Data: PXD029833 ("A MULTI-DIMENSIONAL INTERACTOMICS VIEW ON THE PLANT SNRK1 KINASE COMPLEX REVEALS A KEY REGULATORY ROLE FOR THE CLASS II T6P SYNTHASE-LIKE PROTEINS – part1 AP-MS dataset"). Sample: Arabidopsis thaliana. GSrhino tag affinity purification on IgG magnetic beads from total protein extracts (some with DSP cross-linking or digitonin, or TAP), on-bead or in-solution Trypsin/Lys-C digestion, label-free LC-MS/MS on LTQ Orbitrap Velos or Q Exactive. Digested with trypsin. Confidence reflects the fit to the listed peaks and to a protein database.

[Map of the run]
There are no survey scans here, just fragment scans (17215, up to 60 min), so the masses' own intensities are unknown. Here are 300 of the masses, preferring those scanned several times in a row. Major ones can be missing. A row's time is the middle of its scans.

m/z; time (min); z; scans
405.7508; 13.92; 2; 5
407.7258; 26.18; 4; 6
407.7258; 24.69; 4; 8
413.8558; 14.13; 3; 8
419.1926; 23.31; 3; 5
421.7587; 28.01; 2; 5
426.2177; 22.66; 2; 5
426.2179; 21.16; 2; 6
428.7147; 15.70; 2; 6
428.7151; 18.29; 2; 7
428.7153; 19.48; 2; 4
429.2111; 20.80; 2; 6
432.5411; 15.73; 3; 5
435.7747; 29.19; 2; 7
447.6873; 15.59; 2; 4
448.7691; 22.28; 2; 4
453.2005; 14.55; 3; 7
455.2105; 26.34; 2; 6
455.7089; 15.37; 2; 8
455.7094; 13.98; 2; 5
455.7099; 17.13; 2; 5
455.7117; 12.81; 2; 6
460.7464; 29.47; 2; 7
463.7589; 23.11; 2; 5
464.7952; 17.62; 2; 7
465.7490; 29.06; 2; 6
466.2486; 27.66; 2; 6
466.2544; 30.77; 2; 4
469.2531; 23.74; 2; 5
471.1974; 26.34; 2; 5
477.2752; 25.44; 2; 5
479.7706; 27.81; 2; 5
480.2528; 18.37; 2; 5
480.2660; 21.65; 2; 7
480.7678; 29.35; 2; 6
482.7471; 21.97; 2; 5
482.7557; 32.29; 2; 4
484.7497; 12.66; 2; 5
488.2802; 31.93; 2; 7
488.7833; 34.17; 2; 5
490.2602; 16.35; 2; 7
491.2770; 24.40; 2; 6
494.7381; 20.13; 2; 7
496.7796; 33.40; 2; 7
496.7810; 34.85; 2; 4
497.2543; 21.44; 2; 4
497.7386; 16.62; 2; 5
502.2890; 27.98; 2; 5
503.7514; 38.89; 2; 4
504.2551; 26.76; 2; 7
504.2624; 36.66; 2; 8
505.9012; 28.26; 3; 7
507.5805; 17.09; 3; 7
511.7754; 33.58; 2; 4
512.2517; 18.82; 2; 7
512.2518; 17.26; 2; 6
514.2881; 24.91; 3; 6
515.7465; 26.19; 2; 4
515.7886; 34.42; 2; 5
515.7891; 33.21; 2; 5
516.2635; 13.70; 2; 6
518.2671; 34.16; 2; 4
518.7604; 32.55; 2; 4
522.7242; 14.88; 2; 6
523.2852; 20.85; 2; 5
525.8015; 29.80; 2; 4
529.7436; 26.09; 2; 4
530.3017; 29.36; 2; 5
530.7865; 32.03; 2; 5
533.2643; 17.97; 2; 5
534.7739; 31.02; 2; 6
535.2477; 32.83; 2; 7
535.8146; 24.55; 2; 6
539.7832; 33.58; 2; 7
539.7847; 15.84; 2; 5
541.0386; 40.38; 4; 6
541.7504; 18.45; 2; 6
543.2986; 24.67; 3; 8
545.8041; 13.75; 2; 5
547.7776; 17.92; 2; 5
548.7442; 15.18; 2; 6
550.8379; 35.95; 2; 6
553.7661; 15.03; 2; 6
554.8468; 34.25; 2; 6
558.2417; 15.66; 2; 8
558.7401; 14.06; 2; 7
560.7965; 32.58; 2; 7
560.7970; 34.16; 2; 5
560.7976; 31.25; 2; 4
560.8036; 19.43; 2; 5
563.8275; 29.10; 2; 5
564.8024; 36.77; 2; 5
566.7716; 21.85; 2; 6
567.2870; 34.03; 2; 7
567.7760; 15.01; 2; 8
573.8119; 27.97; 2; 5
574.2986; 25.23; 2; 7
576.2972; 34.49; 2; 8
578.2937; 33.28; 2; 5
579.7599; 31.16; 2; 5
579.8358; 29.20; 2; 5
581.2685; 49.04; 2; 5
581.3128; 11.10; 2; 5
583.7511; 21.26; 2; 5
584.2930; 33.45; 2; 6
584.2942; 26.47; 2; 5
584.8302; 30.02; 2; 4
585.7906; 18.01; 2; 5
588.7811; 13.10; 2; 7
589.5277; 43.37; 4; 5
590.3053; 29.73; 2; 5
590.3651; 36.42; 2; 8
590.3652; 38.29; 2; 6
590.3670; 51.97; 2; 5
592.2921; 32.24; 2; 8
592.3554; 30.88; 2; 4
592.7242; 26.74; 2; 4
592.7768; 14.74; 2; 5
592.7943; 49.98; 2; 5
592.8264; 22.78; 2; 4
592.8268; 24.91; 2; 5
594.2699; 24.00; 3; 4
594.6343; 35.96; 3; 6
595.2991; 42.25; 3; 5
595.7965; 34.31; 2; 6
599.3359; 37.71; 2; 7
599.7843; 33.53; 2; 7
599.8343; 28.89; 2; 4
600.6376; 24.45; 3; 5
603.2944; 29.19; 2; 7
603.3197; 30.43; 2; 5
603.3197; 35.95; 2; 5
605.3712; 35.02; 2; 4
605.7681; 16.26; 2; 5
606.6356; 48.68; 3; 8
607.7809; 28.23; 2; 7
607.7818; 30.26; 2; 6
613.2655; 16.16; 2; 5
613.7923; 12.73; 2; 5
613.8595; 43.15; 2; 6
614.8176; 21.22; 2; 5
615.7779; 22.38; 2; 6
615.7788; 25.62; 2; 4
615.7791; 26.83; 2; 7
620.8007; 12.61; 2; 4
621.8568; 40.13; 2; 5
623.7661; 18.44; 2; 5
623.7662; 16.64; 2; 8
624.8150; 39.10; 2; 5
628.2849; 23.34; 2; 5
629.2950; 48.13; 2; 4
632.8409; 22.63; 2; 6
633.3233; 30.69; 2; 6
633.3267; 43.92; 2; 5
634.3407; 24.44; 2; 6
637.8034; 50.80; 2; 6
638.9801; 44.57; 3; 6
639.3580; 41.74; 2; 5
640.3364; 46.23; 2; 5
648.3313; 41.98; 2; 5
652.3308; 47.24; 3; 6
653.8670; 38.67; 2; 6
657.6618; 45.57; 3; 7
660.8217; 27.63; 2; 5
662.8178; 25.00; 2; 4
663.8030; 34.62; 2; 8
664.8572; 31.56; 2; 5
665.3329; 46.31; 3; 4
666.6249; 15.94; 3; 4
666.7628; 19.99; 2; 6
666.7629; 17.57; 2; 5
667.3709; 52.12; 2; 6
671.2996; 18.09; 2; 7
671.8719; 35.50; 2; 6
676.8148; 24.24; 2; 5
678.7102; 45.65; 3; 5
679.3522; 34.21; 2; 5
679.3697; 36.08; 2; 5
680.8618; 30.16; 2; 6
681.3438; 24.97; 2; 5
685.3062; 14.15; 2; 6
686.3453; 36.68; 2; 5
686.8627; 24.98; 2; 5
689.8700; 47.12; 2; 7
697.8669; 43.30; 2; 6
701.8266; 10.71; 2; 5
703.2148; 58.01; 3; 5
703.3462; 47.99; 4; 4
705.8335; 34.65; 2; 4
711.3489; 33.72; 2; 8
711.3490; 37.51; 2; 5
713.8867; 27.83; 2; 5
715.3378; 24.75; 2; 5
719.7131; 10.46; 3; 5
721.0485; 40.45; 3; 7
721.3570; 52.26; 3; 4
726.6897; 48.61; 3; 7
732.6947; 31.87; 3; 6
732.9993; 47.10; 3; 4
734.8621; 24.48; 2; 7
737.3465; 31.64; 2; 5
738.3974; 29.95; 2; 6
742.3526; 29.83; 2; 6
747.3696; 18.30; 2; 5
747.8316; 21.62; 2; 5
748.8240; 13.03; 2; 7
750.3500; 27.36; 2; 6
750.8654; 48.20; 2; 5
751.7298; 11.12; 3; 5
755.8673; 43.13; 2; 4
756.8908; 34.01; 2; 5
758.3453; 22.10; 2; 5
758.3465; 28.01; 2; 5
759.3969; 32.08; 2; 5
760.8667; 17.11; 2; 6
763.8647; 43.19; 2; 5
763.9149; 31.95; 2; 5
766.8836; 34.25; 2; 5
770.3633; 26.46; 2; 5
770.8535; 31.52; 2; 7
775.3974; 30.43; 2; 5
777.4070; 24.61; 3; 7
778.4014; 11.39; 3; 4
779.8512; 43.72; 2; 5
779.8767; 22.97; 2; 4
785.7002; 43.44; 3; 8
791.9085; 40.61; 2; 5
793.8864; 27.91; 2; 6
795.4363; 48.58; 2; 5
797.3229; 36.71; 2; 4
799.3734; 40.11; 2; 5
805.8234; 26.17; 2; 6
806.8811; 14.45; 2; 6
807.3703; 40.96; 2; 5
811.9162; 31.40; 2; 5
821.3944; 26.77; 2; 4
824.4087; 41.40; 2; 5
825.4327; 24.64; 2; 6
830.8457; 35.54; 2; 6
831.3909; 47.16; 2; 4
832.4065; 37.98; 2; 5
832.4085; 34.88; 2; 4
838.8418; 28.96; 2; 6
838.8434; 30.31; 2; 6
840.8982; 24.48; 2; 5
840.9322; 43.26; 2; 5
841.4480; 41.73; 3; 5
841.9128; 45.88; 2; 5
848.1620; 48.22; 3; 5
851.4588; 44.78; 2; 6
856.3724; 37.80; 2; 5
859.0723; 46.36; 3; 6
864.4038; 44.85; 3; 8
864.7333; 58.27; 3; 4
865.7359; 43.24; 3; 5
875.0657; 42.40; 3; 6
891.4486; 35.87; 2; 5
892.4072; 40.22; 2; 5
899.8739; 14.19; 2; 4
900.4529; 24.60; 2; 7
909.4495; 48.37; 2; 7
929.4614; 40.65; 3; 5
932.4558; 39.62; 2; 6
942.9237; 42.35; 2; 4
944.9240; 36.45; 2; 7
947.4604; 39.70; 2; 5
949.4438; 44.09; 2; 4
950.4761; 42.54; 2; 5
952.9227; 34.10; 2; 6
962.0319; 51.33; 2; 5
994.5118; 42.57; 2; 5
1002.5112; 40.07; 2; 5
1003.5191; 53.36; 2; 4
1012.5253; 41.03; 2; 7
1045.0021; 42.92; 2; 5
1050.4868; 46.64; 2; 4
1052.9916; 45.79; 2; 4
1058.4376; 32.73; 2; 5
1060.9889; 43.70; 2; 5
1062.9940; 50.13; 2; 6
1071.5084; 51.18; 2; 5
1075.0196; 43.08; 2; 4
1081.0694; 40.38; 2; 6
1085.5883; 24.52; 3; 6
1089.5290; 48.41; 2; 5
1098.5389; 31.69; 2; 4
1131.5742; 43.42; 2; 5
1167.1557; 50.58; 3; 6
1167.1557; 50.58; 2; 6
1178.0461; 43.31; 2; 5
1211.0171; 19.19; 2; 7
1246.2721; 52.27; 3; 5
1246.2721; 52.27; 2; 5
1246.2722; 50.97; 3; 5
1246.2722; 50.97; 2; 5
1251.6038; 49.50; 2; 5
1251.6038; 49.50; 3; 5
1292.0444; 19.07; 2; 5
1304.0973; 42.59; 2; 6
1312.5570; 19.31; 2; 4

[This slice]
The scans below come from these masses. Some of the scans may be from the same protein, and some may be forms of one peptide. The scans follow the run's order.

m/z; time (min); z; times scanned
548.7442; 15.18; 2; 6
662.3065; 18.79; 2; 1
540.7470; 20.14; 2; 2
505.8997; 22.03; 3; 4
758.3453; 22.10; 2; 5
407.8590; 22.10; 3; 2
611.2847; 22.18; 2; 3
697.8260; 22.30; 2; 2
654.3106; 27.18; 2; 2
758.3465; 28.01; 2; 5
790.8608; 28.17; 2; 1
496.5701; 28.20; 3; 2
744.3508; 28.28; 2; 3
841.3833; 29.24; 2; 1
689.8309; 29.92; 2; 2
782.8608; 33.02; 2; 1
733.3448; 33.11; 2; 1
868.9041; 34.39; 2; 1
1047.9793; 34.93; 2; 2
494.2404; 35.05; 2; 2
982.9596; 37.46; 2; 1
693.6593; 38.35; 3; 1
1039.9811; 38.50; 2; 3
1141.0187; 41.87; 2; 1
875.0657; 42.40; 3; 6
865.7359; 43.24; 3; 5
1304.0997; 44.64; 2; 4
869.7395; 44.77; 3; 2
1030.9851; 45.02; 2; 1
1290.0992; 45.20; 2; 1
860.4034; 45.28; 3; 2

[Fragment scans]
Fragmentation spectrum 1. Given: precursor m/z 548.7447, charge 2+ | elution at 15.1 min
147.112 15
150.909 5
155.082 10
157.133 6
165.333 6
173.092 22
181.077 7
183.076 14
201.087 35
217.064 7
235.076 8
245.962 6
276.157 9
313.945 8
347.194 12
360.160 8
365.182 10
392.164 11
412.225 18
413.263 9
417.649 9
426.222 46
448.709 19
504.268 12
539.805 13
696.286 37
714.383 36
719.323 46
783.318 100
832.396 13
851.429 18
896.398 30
Peptide call: EALSM(ox)SDAEK, probability 99%
From: Probable alpha,alpha-trehalose-phosphate synthase [UDP-forming] 7 (TPS7, Q9LMI0)
Ion assignments: 147.11 -> y_1 | 276.16 -> y_2 | 347.19 -> y_3 | 696.29 -> y_6 | 783.32 -> y_7 | 392.16 -> y_7++ | 896.40 -> y_8 | 448.71 -> y_8++ | 201.09 -> b_2 | 719.32 -> y_7-CH4SO | 183.08 -> b_2-H2O | 173.09 -> a_2 | 217.06 -> int(SM(ox)-H2O) | 235.08 -> int(SM(ox))

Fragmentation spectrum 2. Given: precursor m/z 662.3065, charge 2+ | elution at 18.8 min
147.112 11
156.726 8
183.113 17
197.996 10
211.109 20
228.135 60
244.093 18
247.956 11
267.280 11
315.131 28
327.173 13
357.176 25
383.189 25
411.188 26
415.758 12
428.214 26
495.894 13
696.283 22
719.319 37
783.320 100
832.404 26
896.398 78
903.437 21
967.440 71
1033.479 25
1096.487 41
Compared with scan 1, this peptide measures about 227.12 Da heavier. Shared peaks include that scan's y_1, y_6, y_7 and y_8. Shifted by that mass: that scan's b_2 to 428.21 (b_4 here).
Peptide call: LNEALSM(ox)SDAEK, probability 99%
From: Probable alpha,alpha-trehalose-phosphate synthase [UDP-forming] 7 (TPS7, Q9LMI0)
Ion assignments: 147.11 -> y_1 | 696.28 -> y_6 | 783.32 -> y_7 | 896.40 -> y_8 | 967.44 -> y_9 | 1096.49 -> y_10 | 228.14 -> b_2 | 357.18 -> b_3 | 428.21 -> b_4 | 719.32 -> y_7-CH4SO | 832.40 -> y_8-CH4SO | 903.44 -> y_9-CH4SO | 211.11 -> b_2-NH3 | 411.19 -> b_4-NH3 | 244.09 -> int(NE) | 315.13 -> int(NEA)

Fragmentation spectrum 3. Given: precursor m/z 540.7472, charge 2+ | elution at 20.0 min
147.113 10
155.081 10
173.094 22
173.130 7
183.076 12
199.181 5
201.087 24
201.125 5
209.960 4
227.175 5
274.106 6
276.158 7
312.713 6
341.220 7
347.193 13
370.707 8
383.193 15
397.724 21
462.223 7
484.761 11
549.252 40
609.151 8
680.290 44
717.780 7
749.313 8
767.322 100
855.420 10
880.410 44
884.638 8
Against scan 1, this peptide measures about 15.99 Da lighter. Recurring here: scan 1's b_2, y_1, y_2 and y_3. Moved by the same mass: that scan's y_6 to 680.29, y_7 to 767.32, y_8 to 880.41.
Peptide call: EALSMSDAEK, probability 99%
From: Probable alpha,alpha-trehalose-phosphate synthase [UDP-forming] 7 (TPS7, Q9LMI0)
Ion assignments: 147.11 -> y_1 | 276.16 -> y_2 | 347.19 -> y_3 | 462.22 -> y_4 | 549.25 -> y_5 | 680.29 -> y_6 | 767.32 -> y_7 | 880.41 -> y_8 | 201.09 -> b_2 | 749.31 -> y_7-H2O | 183.08 -> b_2-H2O | 383.19 -> b_4-H2O | 173.09 -> a_2 | 173.13 -> int(LS-CO) | 201.13 -> int(LS) | 274.11 -> int(SDA)

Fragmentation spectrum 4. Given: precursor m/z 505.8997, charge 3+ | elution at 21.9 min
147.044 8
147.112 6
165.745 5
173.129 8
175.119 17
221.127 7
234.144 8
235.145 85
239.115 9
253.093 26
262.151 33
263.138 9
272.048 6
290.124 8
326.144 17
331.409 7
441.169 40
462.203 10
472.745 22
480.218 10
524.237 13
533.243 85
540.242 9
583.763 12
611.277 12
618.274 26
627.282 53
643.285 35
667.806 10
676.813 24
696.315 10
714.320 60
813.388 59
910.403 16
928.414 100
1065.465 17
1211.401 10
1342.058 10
Peptide call: YVSTHDVAYW(diox)SR, probability 90%
From: Probable alpha,alpha-trehalose-phosphate synthase [UDP-forming] 7 (TPS7, Q9LMI0)
Ion assignments: 175.12 -> y_1 | 262.15 -> y_2 | 480.22 -> y_3 | 643.29 -> y_4 | 714.32 -> y_5 | 813.39 -> y_6 | 928.41 -> y_7 | 1065.47 -> y_8 | 533.24 -> y_8++ | 583.76 -> y_9++ | 627.28 -> y_10++ | 676.81 -> y_11++ | 263.14 -> b_2 | 462.20 -> y_3-H2O | 696.32 -> y_5-H2O | 910.40 -> y_7-H2O | 524.24 -> y_8-H2O++ | 618.27 -> y_10-H2O++ | 667.81 -> y_11-H2O++ | 235.15 -> a_2 | 239.12 -> int(TH) | 253.09 -> int(HD) | 326.14 -> int(STH)

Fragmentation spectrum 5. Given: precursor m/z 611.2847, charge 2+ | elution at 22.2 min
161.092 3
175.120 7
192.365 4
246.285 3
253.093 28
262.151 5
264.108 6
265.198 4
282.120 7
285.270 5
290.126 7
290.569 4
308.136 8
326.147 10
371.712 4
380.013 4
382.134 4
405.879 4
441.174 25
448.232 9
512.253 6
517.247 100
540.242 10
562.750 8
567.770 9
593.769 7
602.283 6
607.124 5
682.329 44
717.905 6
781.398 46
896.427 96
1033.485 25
Peptide call: STHDVAYWSR, probability 99%
From: Probable alpha,alpha-trehalose-phosphate synthase [UDP-forming] 7 (TPS7, Q9LMI0)
Ion assignments: 175.12 -> y_1 | 262.15 -> y_2 | 448.23 -> y_3 | 682.33 -> y_5 | 781.40 -> y_6 | 896.43 -> y_7 | 1033.49 -> y_8 | 517.25 -> y_8++ | 567.77 -> y_9++ | 326.15 -> b_3 | 441.17 -> b_4 | 540.24 -> b_5 | 308.14 -> b_3-H2O | 161.09 -> a_2 | 602.28 -> prec-H2O++ | 253.09 -> int(HD)

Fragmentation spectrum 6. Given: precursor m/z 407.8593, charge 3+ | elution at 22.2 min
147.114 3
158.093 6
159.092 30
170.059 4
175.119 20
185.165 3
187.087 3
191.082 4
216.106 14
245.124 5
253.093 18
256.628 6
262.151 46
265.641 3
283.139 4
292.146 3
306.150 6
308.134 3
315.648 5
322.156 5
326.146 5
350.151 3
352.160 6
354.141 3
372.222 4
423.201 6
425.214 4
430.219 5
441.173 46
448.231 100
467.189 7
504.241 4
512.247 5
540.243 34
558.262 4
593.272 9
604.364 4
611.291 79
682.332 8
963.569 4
The same neutral mass as scan 5, in a different charge state and at about the same time. Shared peaks include that scan's b_3, b_4, b_5, y_1, y_2, y_3 and y_5.
Peptide call: STHDVAYWSR, probability 99%
From: Probable alpha,alpha-trehalose-phosphate synthase [UDP-forming] 7 (TPS7, Q9LMI0)
Ion assignments: 175.12 -> y_1 | 262.15 -> y_2 | 448.23 -> y_3 | 611.29 -> y_4 | 306.15 -> y_4++ | 682.33 -> y_5 | 326.15 -> b_3 | 441.17 -> b_4 | 540.24 -> b_5 | 158.09 -> y_1-NH3 | 245.12 -> y_2-NH3 | 430.22 -> y_3-H2O | 216.11 -> y_3-NH3++ | 308.13 -> b_3-H2O | 593.27 -> b_6-H2O | 512.25 -> a_5 | 253.09 -> int(HD) | 322.16 -> int(YW-CO) | 350.15 -> int(YW) | 352.16 -> int(HDV) | 354.14 -> int(THD) | 423.20 -> int(HDVA) | 159.09 -> imm(W)

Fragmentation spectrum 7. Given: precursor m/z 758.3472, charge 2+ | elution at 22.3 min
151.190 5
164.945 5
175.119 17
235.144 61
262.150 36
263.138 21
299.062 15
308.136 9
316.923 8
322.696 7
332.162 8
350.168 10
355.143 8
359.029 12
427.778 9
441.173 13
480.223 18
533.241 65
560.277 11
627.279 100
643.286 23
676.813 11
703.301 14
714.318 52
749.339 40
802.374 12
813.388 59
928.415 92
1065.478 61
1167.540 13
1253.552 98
Same neutral mass as scan 4, in a different charge state and at about the same time. Recurring here: that scan's y_4, y_5, y_6, y_7, y_8, y_8++, y_10++ and y_11++.
Peptide call: YVSTHDVAYW(diox)SR, probability 90%
From: Probable alpha,alpha-trehalose-phosphate synthase [UDP-forming] 7 (TPS7, Q9LMI0)
Ion assignments: 175.12 -> y_1 | 262.15 -> y_2 | 480.22 -> y_3 | 643.29 -> y_4 | 714.32 -> y_5 | 813.39 -> y_6 | 928.42 -> y_7 | 1065.48 -> y_8 | 533.24 -> y_8++ | 1253.55 -> y_10 | 627.28 -> y_10++ | 676.81 -> y_11++ | 263.14 -> b_2 | 350.17 -> b_3 | 703.30 -> b_6 | 802.37 -> b_7 | 332.16 -> b_3-H2O | 235.14 -> a_2 | 749.34 -> prec-H2O++ | 441.17 -> int(STHD)

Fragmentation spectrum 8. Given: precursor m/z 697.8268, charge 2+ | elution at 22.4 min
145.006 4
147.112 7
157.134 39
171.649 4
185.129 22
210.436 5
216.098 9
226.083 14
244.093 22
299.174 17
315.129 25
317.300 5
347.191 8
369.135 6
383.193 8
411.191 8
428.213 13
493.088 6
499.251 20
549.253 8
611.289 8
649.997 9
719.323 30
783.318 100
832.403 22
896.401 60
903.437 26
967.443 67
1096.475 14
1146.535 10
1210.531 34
Compared with scan 2, this peptide measures about 71.04 Da heavier. Shared peaks include that scan's y_1, y_7, y_8, y_9 and y_10. Shifted by that mass: scan 2's b_2 to 299.17 (b_3 here), b_3 to 428.21 (b_4 here), b_4 to 499.25 (b_5 here).
Peptide call: ALNEALSM(ox)SDAEK, probability 99%
From: Probable alpha,alpha-trehalose-phosphate synthase [UDP-forming] 7 (TPS7, Q9LMI0)
Ion assignments: 147.11 -> y_1 | 347.19 -> y_3 | 549.25 -> y_5 | 783.32 -> y_7 | 896.40 -> y_8 | 967.44 -> y_9 | 1096.48 -> y_10 | 1210.53 -> y_11 | 185.13 -> b_2 | 299.17 -> b_3 | 428.21 -> b_4 | 499.25 -> b_5 | 719.32 -> y_7-CH4SO | 832.40 -> y_8-CH4SO | 903.44 -> y_9-CH4SO | 1146.54 -> y_11-CH4SO | 411.19 -> b_4-NH3 | 157.13 -> a_2 | 216.10 -> int(NE-CO) | 226.08 -> int(NE-H2O) | 244.09 -> int(NE) | 315.13 -> int(NEA)

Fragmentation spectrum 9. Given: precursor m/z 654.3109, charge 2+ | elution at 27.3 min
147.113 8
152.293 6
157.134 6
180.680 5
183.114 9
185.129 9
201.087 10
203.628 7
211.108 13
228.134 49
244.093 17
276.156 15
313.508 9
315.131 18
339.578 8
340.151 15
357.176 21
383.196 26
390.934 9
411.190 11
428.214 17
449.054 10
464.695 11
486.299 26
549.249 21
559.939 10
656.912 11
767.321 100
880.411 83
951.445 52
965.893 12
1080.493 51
Compared with scan 2, the neutral mass is about 15.99 Da lighter. Recurring here: that scan's b_2, b_3, b_4 and y_1. Moved by the same mass: scan 2's y_7 to 767.32, y_8 to 880.41, y_9 to 951.45, y_10 to 1080.49.
Peptide call: LNEALSMSDAEK, probability 99%
From: Probable alpha,alpha-trehalose-phosphate synthase [UDP-forming] 7 (TPS7, Q9LMI0)
Ion assignments: 147.11 -> y_1 | 276.16 -> y_2 | 549.25 -> y_5 | 767.32 -> y_7 | 880.41 -> y_8 | 951.45 -> y_9 | 1080.49 -> y_10 | 228.13 -> b_2 | 357.18 -> b_3 | 428.21 -> b_4 | 211.11 -> b_2-NH3 | 340.15 -> b_3-NH3 | 411.19 -> b_4-NH3 | 157.13 -> int(AL-CO) | 185.13 -> int(AL) | 201.09 -> int(EA) | 244.09 -> int(NE) | 315.13 -> int(NEA)

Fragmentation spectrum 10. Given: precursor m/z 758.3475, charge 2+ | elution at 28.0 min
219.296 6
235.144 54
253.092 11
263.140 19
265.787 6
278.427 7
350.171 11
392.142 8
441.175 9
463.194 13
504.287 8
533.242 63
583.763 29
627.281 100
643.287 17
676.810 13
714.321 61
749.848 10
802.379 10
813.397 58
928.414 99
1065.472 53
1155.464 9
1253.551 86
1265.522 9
The same precursor as scan 7, but 6 min later. Shared peaks include that scan's y_5, y_6, y_7, y_8, y_8++, y_10, y_10++ and y_11++.
Peptide call: YVSTHDVAYW(diox)SR, probability 85%
From: Probable alpha,alpha-trehalose-phosphate synthase [UDP-forming] 7 (TPS7, Q9LMI0)
Ion assignments: 643.29 -> y_4 | 714.32 -> y_5 | 813.40 -> y_6 | 928.41 -> y_7 | 1065.47 -> y_8 | 533.24 -> y_8++ | 583.76 -> y_9++ | 1253.55 -> y_10 | 627.28 -> y_10++ | 676.81 -> y_11++ | 263.14 -> b_2 | 350.17 -> b_3 | 802.38 -> b_7 | 463.19 -> y_3-NH3 | 235.14 -> a_2 | 749.85 -> prec-NH3++ | 253.09 -> int(HD) | 441.18 -> int(STHD)

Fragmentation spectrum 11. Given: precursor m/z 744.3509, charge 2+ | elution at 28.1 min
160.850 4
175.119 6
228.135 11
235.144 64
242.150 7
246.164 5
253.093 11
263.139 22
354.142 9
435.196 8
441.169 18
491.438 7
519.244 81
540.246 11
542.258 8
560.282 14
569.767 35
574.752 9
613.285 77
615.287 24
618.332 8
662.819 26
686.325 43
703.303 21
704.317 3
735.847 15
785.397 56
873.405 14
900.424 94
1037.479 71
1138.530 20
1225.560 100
Compared with scan 4, the neutral mass is about 27.99 Da lighter. The peaks in common include scan 4's b_2 and y_1. Shifted by that mass: that scan's y_4 to 615.29, y_5 to 686.33, y_6 to 785.40, y_7 to 900.42, y_8 to 1037.48.
Peptide call: YVSTHDVAYW(kyn)SR, probability 85%
From: Probable alpha,alpha-trehalose-phosphate synthase [UDP-forming] 7 (TPS7, Q9LMI0)
Ion assignments: 175.12 -> y_1 | 615.29 -> y_4 | 686.33 -> y_5 | 785.40 -> y_6 | 900.42 -> y_7 | 1037.48 -> y_8 | 519.24 -> y_8++ | 1138.53 -> y_9 | 569.77 -> y_9++ | 1225.56 -> y_10 | 613.29 -> y_10++ | 662.82 -> y_11++ | 263.14 -> b_2 | 703.30 -> b_6 | 873.41 -> b_8 | 435.20 -> y_3-NH3 | 235.14 -> a_2 | 253.09 -> int(HD) | 354.14 -> int(YW(kyn)) | 441.17 -> int(STHD)

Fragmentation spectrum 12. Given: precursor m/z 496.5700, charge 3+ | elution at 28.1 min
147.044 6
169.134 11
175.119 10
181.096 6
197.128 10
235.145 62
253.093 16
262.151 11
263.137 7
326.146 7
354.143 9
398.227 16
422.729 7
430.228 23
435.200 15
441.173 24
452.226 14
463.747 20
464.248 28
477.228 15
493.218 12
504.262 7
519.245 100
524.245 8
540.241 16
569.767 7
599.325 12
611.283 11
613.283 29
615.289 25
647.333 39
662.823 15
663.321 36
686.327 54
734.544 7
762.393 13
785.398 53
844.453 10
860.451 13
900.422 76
Same neutral mass as scan 11, at another charge and at about the same time. Recurring here: that scan's y_4, y_5, y_6, y_7, y_8++, y_9++, y_10++ and y_11++.
Peptide call: YVSTHDVAYW(kyn)SR, probability 90%
From: Probable alpha,alpha-trehalose-phosphate synthase [UDP-forming] 7 (TPS7, Q9LMI0)
Ion assignments: 175.12 -> y_1 | 262.15 -> y_2 | 452.23 -> y_3 | 615.29 -> y_4 | 686.33 -> y_5 | 785.40 -> y_6 | 900.42 -> y_7 | 519.25 -> y_8++ | 569.77 -> y_9++ | 613.28 -> y_10++ | 662.82 -> y_11++ | 263.14 -> b_2 | 435.20 -> y_3-NH3 | 235.15 -> a_2 | 253.09 -> int(HD) | 326.15 -> int(STH) | 354.14 -> int(YW(kyn)) | 441.17 -> int(STHD)

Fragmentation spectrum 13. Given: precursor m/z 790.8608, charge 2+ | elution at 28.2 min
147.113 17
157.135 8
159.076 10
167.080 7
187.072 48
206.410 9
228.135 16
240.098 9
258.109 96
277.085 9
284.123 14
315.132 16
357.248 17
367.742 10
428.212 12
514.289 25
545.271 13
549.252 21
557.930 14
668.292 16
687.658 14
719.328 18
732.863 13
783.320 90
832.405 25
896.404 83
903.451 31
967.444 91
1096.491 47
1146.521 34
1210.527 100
Compared with scan 8, this peptide measures about 186.07 Da heavier. The peaks in common include that scan's y_1, y_5, y_7, y_8, y_9, y_10 and y_11.
Peptide call: GEALNEALSM(ox)SDAEK, probability 99%
From: Probable alpha,alpha-trehalose-phosphate synthase [UDP-forming] 7 (TPS7, Q9LMI0)
Ion assignments: 147.11 -> y_1 | 549.25 -> y_5 | 783.32 -> y_7 | 896.40 -> y_8 | 967.44 -> y_9 | 1096.49 -> y_10 | 1210.53 -> y_11 | 187.07 -> b_2 | 258.11 -> b_3 | 832.41 -> y_8-CH4SO | 1146.52 -> y_11-CH4SO | 240.10 -> b_3-H2O | 668.29 -> b_7-NH3 | 159.08 -> a_2 | 228.14 -> int(LN) | 315.13 -> int(NEA) | 428.21 -> int(EALN)

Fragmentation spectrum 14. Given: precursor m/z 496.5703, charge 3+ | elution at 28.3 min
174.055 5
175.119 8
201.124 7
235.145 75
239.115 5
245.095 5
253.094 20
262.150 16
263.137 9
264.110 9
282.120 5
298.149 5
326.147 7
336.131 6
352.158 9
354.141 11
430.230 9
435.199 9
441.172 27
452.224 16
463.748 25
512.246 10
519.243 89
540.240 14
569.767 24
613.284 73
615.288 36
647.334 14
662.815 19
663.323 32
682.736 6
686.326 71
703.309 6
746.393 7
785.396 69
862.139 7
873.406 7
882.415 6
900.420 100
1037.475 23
Same precursor as scan 12 and at about the same time. The peaks in common include scan 12's y_4, y_5, y_6, y_7, y_8++, y_9++, y_10++ and y_11++.
Peptide call: YVSTHDVAYW(kyn)SR, probability 90%
From: Probable alpha,alpha-trehalose-phosphate synthase [UDP-forming] 7 (TPS7, Q9LMI0)
Ion assignments: 175.12 -> y_1 | 262.15 -> y_2 | 452.22 -> y_3 | 615.29 -> y_4 | 686.33 -> y_5 | 785.40 -> y_6 | 900.42 -> y_7 | 1037.48 -> y_8 | 519.24 -> y_8++ | 569.77 -> y_9++ | 613.28 -> y_10++ | 662.82 -> y_11++ | 263.14 -> b_2 | 703.31 -> b_6 | 352.16 -> b_6++ | 873.41 -> b_8 | 435.20 -> y_3-NH3 | 882.42 -> y_7-H2O | 235.15 -> a_2 | 239.12 -> int(TH) | 253.09 -> int(HD) | 326.15 -> int(STH) | 336.13 -> int(THD-H2O) | 354.14 -> int(THD) | 441.17 -> int(STHD)

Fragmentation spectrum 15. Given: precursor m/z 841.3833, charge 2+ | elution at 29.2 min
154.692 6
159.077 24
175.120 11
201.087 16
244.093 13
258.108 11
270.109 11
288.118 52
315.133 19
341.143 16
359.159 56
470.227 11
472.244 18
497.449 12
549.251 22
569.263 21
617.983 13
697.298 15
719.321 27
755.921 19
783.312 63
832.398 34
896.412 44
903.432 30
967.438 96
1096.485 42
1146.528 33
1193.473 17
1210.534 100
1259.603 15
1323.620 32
Against scan 13, the neutral mass is about 101.04 Da heavier. Recurring here: scan 13's y_5, y_7, y_8, y_9, y_10 and y_11. Moved by the same mass: scan 13's b_2 to 288.12 (b_3 here), b_3 to 359.16 (b_4 here).
Peptide call: TGEALNEALSM(ox)SDAEK, probability 99%
From: Probable alpha,alpha-trehalose-phosphate synthase [UDP-forming] 7 (TPS7, Q9LMI0)
Ion assignments: 549.25 -> y_5 | 783.31 -> y_7 | 896.41 -> y_8 | 967.44 -> y_9 | 1096.49 -> y_10 | 1210.53 -> y_11 | 1323.62 -> y_12 | 159.08 -> b_2 | 288.12 -> b_3 | 359.16 -> b_4 | 472.24 -> b_5 | 719.32 -> y_7-CH4SO | 1146.53 -> y_11-CH4SO | 270.11 -> b_3-H2O | 341.14 -> b_4-H2O | 569.26 -> b_6-NH3 | 201.09 -> int(EA) | 244.09 -> int(NE) | 258.11 -> int(GEA) | 315.13 -> int(NEA)

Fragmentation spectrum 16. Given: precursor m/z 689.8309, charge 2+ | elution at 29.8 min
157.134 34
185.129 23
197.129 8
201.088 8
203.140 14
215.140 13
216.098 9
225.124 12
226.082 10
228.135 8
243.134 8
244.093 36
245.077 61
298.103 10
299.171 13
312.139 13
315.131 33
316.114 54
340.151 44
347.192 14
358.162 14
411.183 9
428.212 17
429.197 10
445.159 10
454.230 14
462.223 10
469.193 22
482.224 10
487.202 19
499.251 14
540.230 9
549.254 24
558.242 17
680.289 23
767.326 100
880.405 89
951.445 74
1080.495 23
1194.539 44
Compared with scan 8, this peptide measures about 15.99 Da lighter. Recurring here: that scan's b_2, b_3, b_4, b_5, y_3 and y_5. Moved by the same mass: that scan's y_7 to 767.33, y_8 to 880.41, y_9 to 951.45, y_10 to 1080.50, y_11 to 1194.54.
Peptide call: ALNEALSMSDAEK, probability 99%
From: Probable alpha,alpha-trehalose-phosphate synthase [UDP-forming] 7 (TPS7, Q9LMI0)
Ion assignments: 347.19 -> y_3 | 462.22 -> y_4 | 549.25 -> y_5 | 680.29 -> y_6 | 767.33 -> y_7 | 880.41 -> y_8 | 951.45 -> y_9 | 1080.50 -> y_10 | 1194.54 -> y_11 | 185.13 -> b_2 | 299.17 -> b_3 | 428.21 -> b_4 | 499.25 -> b_5 | 411.18 -> b_4-NH3 | 482.22 -> b_5-NH3 | 157.13 -> a_2 | 201.09 -> int(EA) | 216.10 -> int(NE-CO) | 226.08 -> int(NE-H2O) | 228.14 -> int(LN) | 244.09 -> int(NE) | 298.10 -> int(DAE-H2O) | 315.13 -> int(NEA) | 316.11 -> int(DAE)

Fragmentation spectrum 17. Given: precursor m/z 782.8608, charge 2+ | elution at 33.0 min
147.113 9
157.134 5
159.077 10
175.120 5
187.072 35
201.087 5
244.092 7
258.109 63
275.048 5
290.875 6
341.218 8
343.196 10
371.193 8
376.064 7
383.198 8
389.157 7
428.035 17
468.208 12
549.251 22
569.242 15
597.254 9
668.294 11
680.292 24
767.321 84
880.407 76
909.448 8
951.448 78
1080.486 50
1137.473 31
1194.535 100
Against scan 13, the neutral mass is about 16.00 Da lighter. Shared peaks include scan 13's b_2, b_3, y_1 and y_5. Shifted by that mass: scan 13's y_7 to 767.32, y_8 to 880.41, y_9 to 951.45, y_10 to 1080.49, y_11 to 1194.54.
Peptide call: GEALNEALSMSDAEK, probability 99%
From: Probable alpha,alpha-trehalose-phosphate synthase [UDP-forming] 7 (TPS7, Q9LMI0)
Ion assignments: 147.11 -> y_1 | 549.25 -> y_5 | 680.29 -> y_6 | 767.32 -> y_7 | 880.41 -> y_8 | 951.45 -> y_9 | 1080.49 -> y_10 | 1194.54 -> y_11 | 187.07 -> b_2 | 258.11 -> b_3 | 371.19 -> b_4 | 468.21 -> b_5-NH3 | 597.25 -> b_6-NH3 | 668.29 -> b_7-NH3 | 159.08 -> a_2 | 343.20 -> a_4 | 201.09 -> int(EA) | 244.09 -> int(NE)

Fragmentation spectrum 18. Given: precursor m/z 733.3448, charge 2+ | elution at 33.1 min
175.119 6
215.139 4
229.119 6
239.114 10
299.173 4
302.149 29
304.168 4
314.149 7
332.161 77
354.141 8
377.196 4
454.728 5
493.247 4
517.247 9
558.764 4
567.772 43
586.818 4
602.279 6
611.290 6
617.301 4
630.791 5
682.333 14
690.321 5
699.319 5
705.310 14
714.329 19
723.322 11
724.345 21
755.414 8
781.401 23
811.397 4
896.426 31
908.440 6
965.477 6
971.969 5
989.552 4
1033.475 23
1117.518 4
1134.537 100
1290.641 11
Relative to scan 6, this peptide measures about 244.12 Da heavier. Shared peaks include scan 6's y_1, y_4 and y_5.
Peptide call: YVS(-h2o)THDVAYWSR, probability 80%; YVST(-h2o)HDVAYWSR, probability 5%
From: Probable alpha,alpha-trehalose-phosphate synthase [UDP-forming] 7 (TPS7, Q9LMI0)
Ion assignments under the best match: 175.12 -> y_1 | 611.29 -> y_4 | 682.33 -> y_5 | 781.40 -> y_6 | 896.43 -> y_7 | 1033.48 -> y_8 | 517.25 -> y_8++ | 1134.54 -> y_9 | 567.77 -> y_9++ | 602.28 -> y_10++ | 332.16 -> b_3 | 1117.52 -> y_9-NH3 | 558.76 -> y_9-H2O++ | 314.15 -> b_3-H2O | 304.17 -> a_3 | 724.35 -> prec-H2O++ | 239.11 -> int(TH) | 354.14 -> int(THD)

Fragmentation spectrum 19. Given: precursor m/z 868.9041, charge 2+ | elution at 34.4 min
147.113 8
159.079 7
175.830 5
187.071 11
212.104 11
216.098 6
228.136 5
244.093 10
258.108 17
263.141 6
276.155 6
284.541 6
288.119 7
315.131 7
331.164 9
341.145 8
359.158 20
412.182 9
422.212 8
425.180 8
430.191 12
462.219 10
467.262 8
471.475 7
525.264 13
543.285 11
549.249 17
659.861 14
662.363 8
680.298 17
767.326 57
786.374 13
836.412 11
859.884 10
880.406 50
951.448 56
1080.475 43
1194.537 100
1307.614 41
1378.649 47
Relative to scan 17, the neutral mass is about 172.09 Da heavier. Recurring here: scan 17's y_1, y_5, y_6, y_7, y_8, y_9, y_10 and y_11. Moved by the same mass: scan 17's b_2 to 359.16 (b_4 here), b_3 to 430.19 (b_5 here), b_4 to 543.29 (b_6 here).
Peptide call: ATGEALNEALSMSDAEK, probability 99%
From: Probable alpha,alpha-trehalose-phosphate synthase [UDP-forming] 7 (TPS7, Q9LMI0)
Ion assignments: 147.11 -> y_1 | 276.16 -> y_2 | 462.22 -> y_4 | 549.25 -> y_5 | 680.30 -> y_6 | 767.33 -> y_7 | 880.41 -> y_8 | 951.45 -> y_9 | 1080.48 -> y_10 | 1194.54 -> y_11 | 1307.61 -> y_12 | 1378.65 -> y_13 | 359.16 -> b_4 | 430.19 -> b_5 | 543.29 -> b_6 | 786.37 -> b_8 | 212.10 -> b_3-H2O | 341.15 -> b_4-H2O | 412.18 -> b_5-H2O | 525.26 -> b_6-H2O | 331.16 -> a_4 | 859.88 -> prec-H2O++ | 187.07 -> int(GE) | 216.10 -> int(NE-CO) | 228.14 -> int(LN) | 244.09 -> int(NE) | 258.11 -> int(GEA) | 288.12 -> int(TGE) | 315.13 -> int(NEA)

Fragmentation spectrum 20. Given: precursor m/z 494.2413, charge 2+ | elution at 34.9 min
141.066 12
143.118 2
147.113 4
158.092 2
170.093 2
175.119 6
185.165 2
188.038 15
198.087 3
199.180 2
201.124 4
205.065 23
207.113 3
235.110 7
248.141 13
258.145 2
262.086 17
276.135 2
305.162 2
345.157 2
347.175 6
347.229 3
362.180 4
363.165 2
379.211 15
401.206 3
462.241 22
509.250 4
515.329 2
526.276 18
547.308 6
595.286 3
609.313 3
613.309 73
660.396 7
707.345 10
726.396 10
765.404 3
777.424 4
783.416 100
Peptide call: GM(ox)GISFGFR, probability 99%
From: Probable alpha,alpha-trehalose-phosphate synthase [UDP-forming] 7 (TPS7, Q9LMI0)
Ion assignments: 175.12 -> y_1 | 379.21 -> y_3 | 526.28 -> y_4 | 613.31 -> y_5 | 726.40 -> y_6 | 783.42 -> y_7 | 205.07 -> b_2 | 262.09 -> b_3 | 158.09 -> y_1-NH3 | 305.16 -> y_2-NH3 | 362.18 -> y_3-NH3 | 509.25 -> y_4-NH3 | 765.40 -> y_7-H2O | 141.07 -> b_2-CH4SO | 198.09 -> b_3-CH4SO | 462.24 -> prec-CH4SO++ | 201.12 -> int(IS) | 207.11 -> int(SF-CO) | 235.11 -> int(SF) | 258.15 -> int(GIS)

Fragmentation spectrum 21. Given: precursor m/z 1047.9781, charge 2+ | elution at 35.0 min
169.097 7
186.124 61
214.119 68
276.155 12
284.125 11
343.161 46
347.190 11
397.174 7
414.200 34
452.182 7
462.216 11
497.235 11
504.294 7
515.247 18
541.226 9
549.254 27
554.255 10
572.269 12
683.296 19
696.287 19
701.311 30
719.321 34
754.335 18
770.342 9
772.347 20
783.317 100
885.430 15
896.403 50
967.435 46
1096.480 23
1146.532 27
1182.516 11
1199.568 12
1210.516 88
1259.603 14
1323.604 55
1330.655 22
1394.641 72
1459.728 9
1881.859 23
Relative to scan 15, this peptide measures about 413.19 Da heavier. Shared peaks include that scan's y_5, y_7, y_8, y_9, y_10, y_11 and y_12. Moved by the same mass: scan 15's b_2 to 572.27 (b_6 here), b_3 to 701.31 (b_7 here), b_4 to 772.35 (b_8 here), b_5 to 885.43 (b_9 here).
Peptide call: NVEATGEALNEALSM(ox)SDAEK, probability 99%
From: Probable alpha,alpha-trehalose-phosphate synthase [UDP-forming] 7 (TPS7, Q9LMI0)
Ion assignments: 276.16 -> y_2 | 347.19 -> y_3 | 462.22 -> y_4 | 549.25 -> y_5 | 696.29 -> y_6 | 783.32 -> y_7 | 896.40 -> y_8 | 967.44 -> y_9 | 1096.48 -> y_10 | 1210.52 -> y_11 | 1323.60 -> y_12 | 1394.64 -> y_13 | 1881.86 -> y_18 | 214.12 -> b_2 | 343.16 -> b_3 | 414.20 -> b_4 | 515.25 -> b_5 | 572.27 -> b_6 | 701.31 -> b_7 | 772.35 -> b_8 | 885.43 -> b_9 | 1199.57 -> b_12 | 719.32 -> y_7-CH4SO | 1146.53 -> y_11-CH4SO | 1259.60 -> y_12-CH4SO | 1330.66 -> y_13-CH4SO | 397.17 -> b_4-NH3 | 497.24 -> b_5-H2O | 554.26 -> b_6-H2O | 683.30 -> b_7-H2O | 754.34 -> b_8-H2O | 1182.52 -> b_12-NH3 | 186.12 -> a_2

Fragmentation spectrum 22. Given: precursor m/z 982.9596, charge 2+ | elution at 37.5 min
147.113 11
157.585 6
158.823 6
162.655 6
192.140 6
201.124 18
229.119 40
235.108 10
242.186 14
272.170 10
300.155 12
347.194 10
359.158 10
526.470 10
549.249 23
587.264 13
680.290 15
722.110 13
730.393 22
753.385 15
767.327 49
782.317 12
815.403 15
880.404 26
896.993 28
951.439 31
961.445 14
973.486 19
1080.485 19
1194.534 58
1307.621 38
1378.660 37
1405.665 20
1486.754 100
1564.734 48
Relative to scan 19, this peptide measures about 228.11 Da heavier. Shared peaks include that scan's y_6, y_7, y_8, y_9, y_10, y_11, y_12 and y_13. Moved by the same mass: scan 19's b_4 to 587.26 (b_6 here).
Peptide call: VEATGEALNEALSMSDAEK, probability 99%
From: Probable alpha,alpha-trehalose-phosphate synthase [UDP-forming] 7 (TPS7, Q9LMI0)
Ion assignments: 147.11 -> y_1 | 347.19 -> y_3 | 549.25 -> y_5 | 680.29 -> y_6 | 767.33 -> y_7 | 880.40 -> y_8 | 951.44 -> y_9 | 1080.49 -> y_10 | 1194.53 -> y_11 | 1307.62 -> y_12 | 1378.66 -> y_13 | 1564.73 -> y_15 | 229.12 -> b_2 | 300.16 -> b_3 | 587.26 -> b_6 | 753.39 -> b_8-H2O | 201.12 -> a_2 | 359.16 -> int(EATG)

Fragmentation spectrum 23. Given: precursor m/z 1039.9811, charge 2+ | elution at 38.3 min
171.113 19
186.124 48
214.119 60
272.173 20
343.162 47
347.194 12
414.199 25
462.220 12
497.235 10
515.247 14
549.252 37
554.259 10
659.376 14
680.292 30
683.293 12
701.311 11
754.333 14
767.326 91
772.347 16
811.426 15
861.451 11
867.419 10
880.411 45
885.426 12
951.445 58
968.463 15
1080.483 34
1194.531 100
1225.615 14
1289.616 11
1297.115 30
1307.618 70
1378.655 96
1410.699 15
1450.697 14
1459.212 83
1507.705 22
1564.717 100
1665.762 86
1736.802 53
Relative to scan 21, this peptide measures about 15.99 Da lighter. Shared peaks include scan 21's b_4, b_5, b_7, b_8, b_9, y_3, y_4 and y_5. Moved by the same mass: scan 21's y_6 to 680.29, y_7 to 767.33, y_8 to 880.41, y_9 to 951.45, y_10 to 1080.48.
Peptide call: NVEATGEALNEALSMSDAEK, probability 99%
From: Probable alpha,alpha-trehalose-phosphate synthase [UDP-forming] 7 (TPS7, Q9LMI0)
Ion assignments: 347.19 -> y_3 | 462.22 -> y_4 | 549.25 -> y_5 | 680.29 -> y_6 | 767.33 -> y_7 | 880.41 -> y_8 | 951.45 -> y_9 | 1080.48 -> y_10 | 1194.53 -> y_11 | 1307.62 -> y_12 | 1378.66 -> y_13 | 1507.71 -> y_14 | 1564.72 -> y_15 | 1665.76 -> y_16 | 1736.80 -> y_17 | 214.12 -> b_2 | 343.16 -> b_3 | 414.20 -> b_4 | 515.25 -> b_5 | 701.31 -> b_7 | 772.35 -> b_8 | 885.43 -> b_9 | 1289.62 -> y_12-H2O | 497.24 -> b_5-H2O | 554.26 -> b_6-H2O | 754.33 -> b_8-H2O | 867.42 -> b_9-H2O | 186.12 -> a_2

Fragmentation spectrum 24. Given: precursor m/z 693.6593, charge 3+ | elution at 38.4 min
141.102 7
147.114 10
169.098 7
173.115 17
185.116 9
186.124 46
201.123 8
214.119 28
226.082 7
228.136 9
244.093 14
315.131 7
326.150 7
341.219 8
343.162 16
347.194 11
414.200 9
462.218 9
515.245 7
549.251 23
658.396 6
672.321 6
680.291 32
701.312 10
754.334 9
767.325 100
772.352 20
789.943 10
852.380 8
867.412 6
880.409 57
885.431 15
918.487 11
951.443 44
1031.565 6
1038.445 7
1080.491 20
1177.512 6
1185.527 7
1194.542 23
Same neutral mass as scan 23, in a different charge state and at about the same time. The peaks in common include that scan's y_4, y_5, y_6, y_7, y_8, y_9, y_10 and y_11.
Peptide call: NVEATGEALNEALSMSDAEK, probability 99%
From: Probable alpha,alpha-trehalose-phosphate synthase [UDP-forming] 7 (TPS7, Q9LMI0)
Ion assignments: 147.11 -> y_1 | 347.19 -> y_3 | 462.22 -> y_4 | 549.25 -> y_5 | 680.29 -> y_6 | 767.33 -> y_7 | 880.41 -> y_8 | 951.44 -> y_9 | 1080.49 -> y_10 | 1194.54 -> y_11 | 214.12 -> b_2 | 343.16 -> b_3 | 414.20 -> b_4 | 515.25 -> b_5 | 701.31 -> b_7 | 772.35 -> b_8 | 885.43 -> b_9 | 1177.51 -> y_11-NH3 | 754.33 -> b_8-H2O | 867.41 -> b_9-H2O | 186.12 -> a_2 | 201.12 -> int(LS) | 226.08 -> int(NE-H2O) | 228.14 -> int(LN) | 244.09 -> int(NE) | 315.13 -> int(NEA)

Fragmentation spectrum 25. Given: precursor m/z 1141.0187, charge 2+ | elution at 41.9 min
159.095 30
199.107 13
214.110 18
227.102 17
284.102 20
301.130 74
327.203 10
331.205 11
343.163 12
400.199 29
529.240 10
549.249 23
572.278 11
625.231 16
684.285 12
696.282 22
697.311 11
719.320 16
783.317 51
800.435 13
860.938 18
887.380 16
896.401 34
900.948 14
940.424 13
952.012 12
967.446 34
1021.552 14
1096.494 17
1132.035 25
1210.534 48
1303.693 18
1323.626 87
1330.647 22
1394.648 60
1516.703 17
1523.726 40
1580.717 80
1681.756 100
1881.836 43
Relative to scan 21, this peptide measures about 186.08 Da heavier. The peaks in common include that scan's y_7, y_8, y_9, y_10, y_11, y_12, y_13 and y_18. Shifted by that mass: scan 21's b_2 to 400.20 (b_3 here), b_3 to 529.24 (b_4 here), b_7 to 887.38 (b_8 here).
Peptide call: WNVEATGEALNEALSM(ox)SDAEK, probability 99%
From: Probable alpha,alpha-trehalose-phosphate synthase [UDP-forming] 7 (TPS7, Q9LMI0)
Ion assignments: 549.25 -> y_5 | 696.28 -> y_6 | 783.32 -> y_7 | 896.40 -> y_8 | 967.45 -> y_9 | 1096.49 -> y_10 | 1210.53 -> y_11 | 1323.63 -> y_12 | 1394.65 -> y_13 | 1580.72 -> y_15 | 1681.76 -> y_16 | 1881.84 -> y_18 | 301.13 -> b_2 | 400.20 -> b_3 | 529.24 -> b_4 | 887.38 -> b_8 | 719.32 -> y_7-CH4SO | 1330.65 -> y_13-CH4SO | 1516.70 -> y_15-CH4SO | 284.10 -> b_2-NH3 | 684.29 -> b_6-NH3 | 940.42 -> b_9-H2O | 1132.04 -> prec-H2O++ | 343.16 -> int(NVE)

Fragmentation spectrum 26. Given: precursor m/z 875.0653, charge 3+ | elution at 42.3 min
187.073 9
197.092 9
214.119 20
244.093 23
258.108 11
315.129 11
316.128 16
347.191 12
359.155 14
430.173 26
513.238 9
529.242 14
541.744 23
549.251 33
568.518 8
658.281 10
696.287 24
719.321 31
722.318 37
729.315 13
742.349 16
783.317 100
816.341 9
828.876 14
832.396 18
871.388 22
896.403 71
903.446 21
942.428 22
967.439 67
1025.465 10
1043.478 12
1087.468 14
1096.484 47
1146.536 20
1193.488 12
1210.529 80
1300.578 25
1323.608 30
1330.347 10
Relative to scan 25, this peptide measures about 342.15 Da heavier. The peaks in common include scan 25's y_5, y_6, y_7, y_8, y_9, y_10, y_11 and y_12. Moved by the same mass: scan 25's b_3 to 742.35 (b_6 here), b_4 to 871.39 (b_7 here).
Peptide call: VNPW(diox)NVEATGEALNEALSM(ox)SDAEK, probability 85%
From: Probable alpha,alpha-trehalose-phosphate synthase [UDP-forming] 7 (TPS7, Q9LMI0)
Ion assignments: 347.19 -> y_3 | 549.25 -> y_5 | 696.29 -> y_6 | 783.32 -> y_7 | 896.40 -> y_8 | 967.44 -> y_9 | 1096.48 -> y_10 | 1210.53 -> y_11 | 1323.61 -> y_12 | 214.12 -> b_2 | 529.24 -> b_4 | 742.35 -> b_6 | 871.39 -> b_7 | 942.43 -> b_8 | 1043.48 -> b_9 | 1300.58 -> b_12 | 719.32 -> y_7-CH4SO | 903.45 -> y_9-CH4SO | 1193.49 -> y_11-NH3 | 197.09 -> b_2-NH3 | 1025.47 -> b_9-H2O | 187.07 -> int(GE) | 244.09 -> int(NE) | 258.11 -> int(GEA) | 315.13 -> int(NEA) | 316.13 -> int(PW(diox)) | 359.16 -> int(EATG) | 430.17 -> int(NPW(diox)) | 658.28 -> int(PW(diox)NVE) | 729.32 -> int(PW(diox)NVEA)

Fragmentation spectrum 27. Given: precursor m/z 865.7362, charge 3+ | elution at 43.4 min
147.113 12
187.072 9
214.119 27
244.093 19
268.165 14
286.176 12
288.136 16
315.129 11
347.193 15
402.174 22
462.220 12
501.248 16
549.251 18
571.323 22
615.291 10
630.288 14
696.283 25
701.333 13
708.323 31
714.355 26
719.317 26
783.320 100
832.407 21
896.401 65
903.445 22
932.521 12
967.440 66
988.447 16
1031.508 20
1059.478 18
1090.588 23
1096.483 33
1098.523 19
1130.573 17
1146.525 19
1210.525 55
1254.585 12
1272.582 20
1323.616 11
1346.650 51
Relative to scan 26, the neutral mass is about 27.99 Da lighter. Shared peaks include scan 26's y_5, y_6, y_7, y_8, y_9, y_10, y_11 and y_12. Moved by the same mass: scan 26's b_4 to 501.25, b_6 to 714.36, b_12 to 1272.58.
Peptide call: VNPW(kyn)NVEATGEALNEALSM(ox)SDAEK, probability 85%
From: Probable alpha,alpha-trehalose-phosphate synthase [UDP-forming] 7 (TPS7, Q9LMI0)
Ion assignments: 147.11 -> y_1 | 347.19 -> y_3 | 462.22 -> y_4 | 549.25 -> y_5 | 696.28 -> y_6 | 783.32 -> y_7 | 896.40 -> y_8 | 967.44 -> y_9 | 1096.48 -> y_10 | 1210.53 -> y_11 | 1323.62 -> y_12 | 214.12 -> b_2 | 501.25 -> b_4 | 615.29 -> b_5 | 714.36 -> b_6 | 1272.58 -> b_12 | 719.32 -> y_7-CH4SO | 832.41 -> y_8-CH4SO | 903.45 -> y_9-CH4SO | 1146.53 -> y_11-CH4SO | 1254.59 -> b_12-H2O | 187.07 -> int(GE) | 244.09 -> int(NE) | 288.14 -> int(PW(kyn)) | 315.13 -> int(NEA) | 402.17 -> int(NPW(kyn)) | 630.29 -> int(PW(kyn)NVE)

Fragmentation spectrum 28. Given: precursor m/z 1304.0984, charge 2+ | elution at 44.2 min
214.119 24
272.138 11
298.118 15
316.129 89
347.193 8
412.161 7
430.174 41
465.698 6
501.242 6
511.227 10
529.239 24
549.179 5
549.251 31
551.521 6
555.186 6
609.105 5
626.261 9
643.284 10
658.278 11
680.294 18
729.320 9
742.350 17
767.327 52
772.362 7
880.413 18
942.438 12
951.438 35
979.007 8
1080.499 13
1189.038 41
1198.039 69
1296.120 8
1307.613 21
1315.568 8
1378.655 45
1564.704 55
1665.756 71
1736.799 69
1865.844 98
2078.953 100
Compared with scan 26, this peptide measures about 15.99 Da lighter. Recurring here: that scan's b_2, b_4, b_6, b_8, y_3 and y_5. Moved by the same mass: scan 26's y_6 to 680.29, y_7 to 767.33, y_8 to 880.41, y_9 to 951.44, y_10 to 1080.50.
Peptide call: VNPW(diox)NVEATGEALNEALSMSDAEK, probability 85%
From: Probable alpha,alpha-trehalose-phosphate synthase [UDP-forming] 7 (TPS7, Q9LMI0)
Ion assignments: 347.19 -> y_3 | 549.25 -> y_5 | 680.29 -> y_6 | 767.33 -> y_7 | 880.41 -> y_8 | 951.44 -> y_9 | 1080.50 -> y_10 | 1307.61 -> y_12 | 1378.66 -> y_13 | 1564.70 -> y_15 | 1665.76 -> y_16 | 1736.80 -> y_17 | 1865.84 -> y_18 | 2078.95 -> y_20 | 214.12 -> b_2 | 529.24 -> b_4 | 643.28 -> b_5 | 742.35 -> b_6 | 942.44 -> b_8 | 1189.04 -> y_22-NH3++ | 511.23 -> b_4-H2O | 626.26 -> b_5-NH3 | 501.24 -> a_4 | 316.13 -> int(PW(diox)) | 430.17 -> int(NPW(diox)) | 729.32 -> int(PW(diox)NVEA)

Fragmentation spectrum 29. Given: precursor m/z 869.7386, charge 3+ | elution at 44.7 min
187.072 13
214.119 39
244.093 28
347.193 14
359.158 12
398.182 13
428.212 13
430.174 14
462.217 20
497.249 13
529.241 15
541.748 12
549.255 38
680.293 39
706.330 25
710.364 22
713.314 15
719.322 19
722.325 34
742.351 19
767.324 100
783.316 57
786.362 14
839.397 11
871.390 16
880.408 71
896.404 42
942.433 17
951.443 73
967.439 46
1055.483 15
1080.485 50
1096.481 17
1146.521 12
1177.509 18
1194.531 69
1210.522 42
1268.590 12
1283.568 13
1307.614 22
Same neutral mass as scan 28, at another charge and at about the same time. The peaks in common include scan 28's y_3, y_5, y_6, y_7, y_8, y_9, y_10 and y_12.
Peptide call: VNPW(diox)NVEATGEALNEALSMSDAEK, probability 85%
From: Probable alpha,alpha-trehalose-phosphate synthase [UDP-forming] 7 (TPS7, Q9LMI0)
Ion assignments: 347.19 -> y_3 | 462.22 -> y_4 | 549.26 -> y_5 | 680.29 -> y_6 | 767.32 -> y_7 | 880.41 -> y_8 | 951.44 -> y_9 | 1080.49 -> y_10 | 1194.53 -> y_11 | 1307.61 -> y_12 | 214.12 -> b_2 | 529.24 -> b_4 | 742.35 -> b_6 | 871.39 -> b_7 | 942.43 -> b_8 | 1177.51 -> y_11-NH3 | 187.07 -> int(GE) | 244.09 -> int(NE) | 359.16 -> int(EATG) | 428.21 -> int(EALN) | 430.17 -> int(NPW(diox))

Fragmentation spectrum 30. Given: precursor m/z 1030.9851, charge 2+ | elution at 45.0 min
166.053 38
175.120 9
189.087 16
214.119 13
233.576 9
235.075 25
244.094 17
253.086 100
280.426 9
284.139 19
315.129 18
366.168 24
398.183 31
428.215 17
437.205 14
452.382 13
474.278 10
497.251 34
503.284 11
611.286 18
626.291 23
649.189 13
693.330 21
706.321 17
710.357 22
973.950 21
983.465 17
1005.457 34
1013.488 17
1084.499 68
Peptide call: VNPWNVEATGEALNEALSM(ox), probability 90%
From: Probable alpha,alpha-trehalose-phosphate synthase [UDP-forming] 7 (TPS7, Q9LMI0)
Ion assignments: 166.05 -> y_1 | 253.09 -> y_2 | 366.17 -> y_3 | 437.21 -> y_4 | 214.12 -> b_2 | 497.25 -> b_4 | 611.29 -> b_5 | 710.36 -> b_6 | 189.09 -> y_2-CH4SO | 235.08 -> y_2-H2O | 693.33 -> b_6-NH3 | 244.09 -> int(NE) | 284.14 -> int(PW) | 315.13 -> int(NEA) | 398.18 -> int(NPW) | 428.22 -> int(EALN) | 626.29 -> int(PWNVE)

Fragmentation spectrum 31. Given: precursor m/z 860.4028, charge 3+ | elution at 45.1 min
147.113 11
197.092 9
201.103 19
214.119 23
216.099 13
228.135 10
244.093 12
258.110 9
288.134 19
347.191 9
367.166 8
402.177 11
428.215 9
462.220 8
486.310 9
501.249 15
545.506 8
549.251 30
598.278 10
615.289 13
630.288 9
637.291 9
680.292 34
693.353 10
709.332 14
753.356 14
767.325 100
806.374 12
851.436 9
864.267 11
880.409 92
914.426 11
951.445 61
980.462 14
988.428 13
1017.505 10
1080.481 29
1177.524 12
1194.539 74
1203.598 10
Compared with scan 27, the neutral mass is about 16.00 Da lighter. Shared peaks include that scan's b_2, b_4, b_5, y_1, y_3, y_4 and y_5. Moved by the same mass: scan 27's y_6 to 680.29, y_7 to 767.33, y_8 to 880.41, y_9 to 951.45, y_10 to 1080.48.
Peptide call: VNPW(kyn)NVEATGEALNEALSMSDAEK, probability 85%
From: Probable alpha,alpha-trehalose-phosphate synthase [UDP-forming] 7 (TPS7, Q9LMI0)
Ion assignments: 147.11 -> y_1 | 347.19 -> y_3 | 462.22 -> y_4 | 549.25 -> y_5 | 680.29 -> y_6 | 767.33 -> y_7 | 880.41 -> y_8 | 951.45 -> y_9 | 1080.48 -> y_10 | 1194.54 -> y_11 | 214.12 -> b_2 | 501.25 -> b_4 | 615.29 -> b_5 | 197.09 -> b_2-NH3 | 216.10 -> int(NE-CO) | 228.14 -> int(LN) | 244.09 -> int(NE) | 258.11 -> int(GEA) | 288.13 -> int(PW(kyn)) | 402.18 -> int(NPW(kyn)) | 428.22 -> int(EALN) | 630.29 -> int(PW(kyn)NVE)

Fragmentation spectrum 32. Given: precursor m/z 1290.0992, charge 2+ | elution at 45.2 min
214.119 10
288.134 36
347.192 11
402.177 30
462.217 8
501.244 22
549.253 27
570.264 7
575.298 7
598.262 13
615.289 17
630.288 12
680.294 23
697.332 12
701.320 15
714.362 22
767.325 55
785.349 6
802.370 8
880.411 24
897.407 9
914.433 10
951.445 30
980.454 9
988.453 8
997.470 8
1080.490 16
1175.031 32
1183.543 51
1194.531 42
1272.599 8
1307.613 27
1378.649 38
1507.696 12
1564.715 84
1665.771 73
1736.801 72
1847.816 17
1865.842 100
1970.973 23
The same neutral mass as scan 31, at another charge and at about the same time. The peaks in common include that scan's y_4, y_5, y_6, y_7, y_8, y_9, y_10 and y_11.
Peptide call: VNPW(kyn)NVEATGEALNEALSMSDAEK, probability 85%
From: Probable alpha,alpha-trehalose-phosphate synthase [UDP-forming] 7 (TPS7, Q9LMI0)
Ion assignments: 347.19 -> y_3 | 462.22 -> y_4 | 549.25 -> y_5 | 680.29 -> y_6 | 767.33 -> y_7 | 880.41 -> y_8 | 951.45 -> y_9 | 1080.49 -> y_10 | 1194.53 -> y_11 | 1307.61 -> y_12 | 1378.65 -> y_13 | 1507.70 -> y_14 | 1564.72 -> y_15 | 1665.77 -> y_16 | 1736.80 -> y_17 | 1865.84 -> y_18 | 1183.54 -> y_22++ | 214.12 -> b_2 | 501.24 -> b_4 | 615.29 -> b_5 | 714.36 -> b_6 | 914.43 -> b_8 | 1272.60 -> b_12 | 1847.82 -> y_18-H2O | 1175.03 -> y_22-NH3++ | 598.26 -> b_5-NH3 | 697.33 -> b_6-NH3 | 897.41 -> b_8-NH3 | 997.47 -> b_9-H2O | 288.13 -> int(PW(kyn)) | 402.18 -> int(NPW(kyn)) | 630.29 -> int(PW(kyn)NVE)

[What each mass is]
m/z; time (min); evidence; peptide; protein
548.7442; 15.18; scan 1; EALSM(ox)SDAEK; TPS7
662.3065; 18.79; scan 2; LNEALSM(ox)SDAEK; TPS7
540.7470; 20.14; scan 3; EALSMSDAEK; TPS7
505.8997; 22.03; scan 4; YVSTHDVAYW(diox)SR; TPS7
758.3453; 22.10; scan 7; YVSTHDVAYW(diox)SR; TPS7
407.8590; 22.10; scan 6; STHDVAYWSR; TPS7
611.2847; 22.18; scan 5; STHDVAYWSR; TPS7
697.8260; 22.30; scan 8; ALNEALSM(ox)SDAEK; TPS7
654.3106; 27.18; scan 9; LNEALSMSDAEK; TPS7
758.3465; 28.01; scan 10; YVSTHDVAYW(diox)SR; TPS7
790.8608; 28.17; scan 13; GEALNEALSM(ox)SDAEK; TPS7
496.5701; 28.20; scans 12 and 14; YVSTHDVAYW(kyn)SR; TPS7
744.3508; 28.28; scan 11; YVSTHDVAYW(kyn)SR; TPS7
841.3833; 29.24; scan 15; TGEALNEALSM(ox)SDAEK; TPS7
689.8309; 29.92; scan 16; ALNEALSMSDAEK; TPS7
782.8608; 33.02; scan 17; GEALNEALSMSDAEK; TPS7
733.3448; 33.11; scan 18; YVS(-h2o)THDVAYWSR (site uncertain); TPS7
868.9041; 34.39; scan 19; ATGEALNEALSMSDAEK; TPS7
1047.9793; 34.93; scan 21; NVEATGEALNEALSM(ox)SDAEK; TPS7
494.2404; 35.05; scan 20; GM(ox)GISFGFR; TPS7
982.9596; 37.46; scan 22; VEATGEALNEALSMSDAEK; TPS7
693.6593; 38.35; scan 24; NVEATGEALNEALSMSDAEK; TPS7
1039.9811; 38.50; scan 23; NVEATGEALNEALSMSDAEK; TPS7
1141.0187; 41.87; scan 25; WNVEATGEALNEALSM(ox)SDAEK; TPS7
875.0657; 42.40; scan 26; VNPW(diox)NVEATGEALNEALSM(ox)SDAEK; TPS7
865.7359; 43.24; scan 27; VNPW(kyn)NVEATGEALNEALSM(ox)SDAEK; TPS7
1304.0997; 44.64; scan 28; VNPW(diox)NVEATGEALNEALSMSDAEK; TPS7
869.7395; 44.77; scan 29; VNPW(diox)NVEATGEALNEALSMSDAEK; TPS7
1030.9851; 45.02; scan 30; VNPWNVEATGEALNEALSM(ox); TPS7
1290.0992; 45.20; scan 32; VNPW(kyn)NVEATGEALNEALSMSDAEK; TPS7
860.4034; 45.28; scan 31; VNPW(kyn)NVEATGEALNEALSMSDAEK; TPS7

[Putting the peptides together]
- Scans 1, 2, 3, 4, 5, 6, 7, 8, 9, 10, 11, 12, 13, 14, 15, 16, 17, 18, 19, 20, 21, 22, 23, 24, 25, 26, 27, 28, 29, 30, 31 and 32: 14 peptides of Probable alpha,alpha-trehalose-phosphate synthase [UDP-forming] 7 (TPS7, Q9LMI0). These scans cover residues 488-511, 521-532 and 552-560 of its 851 residues.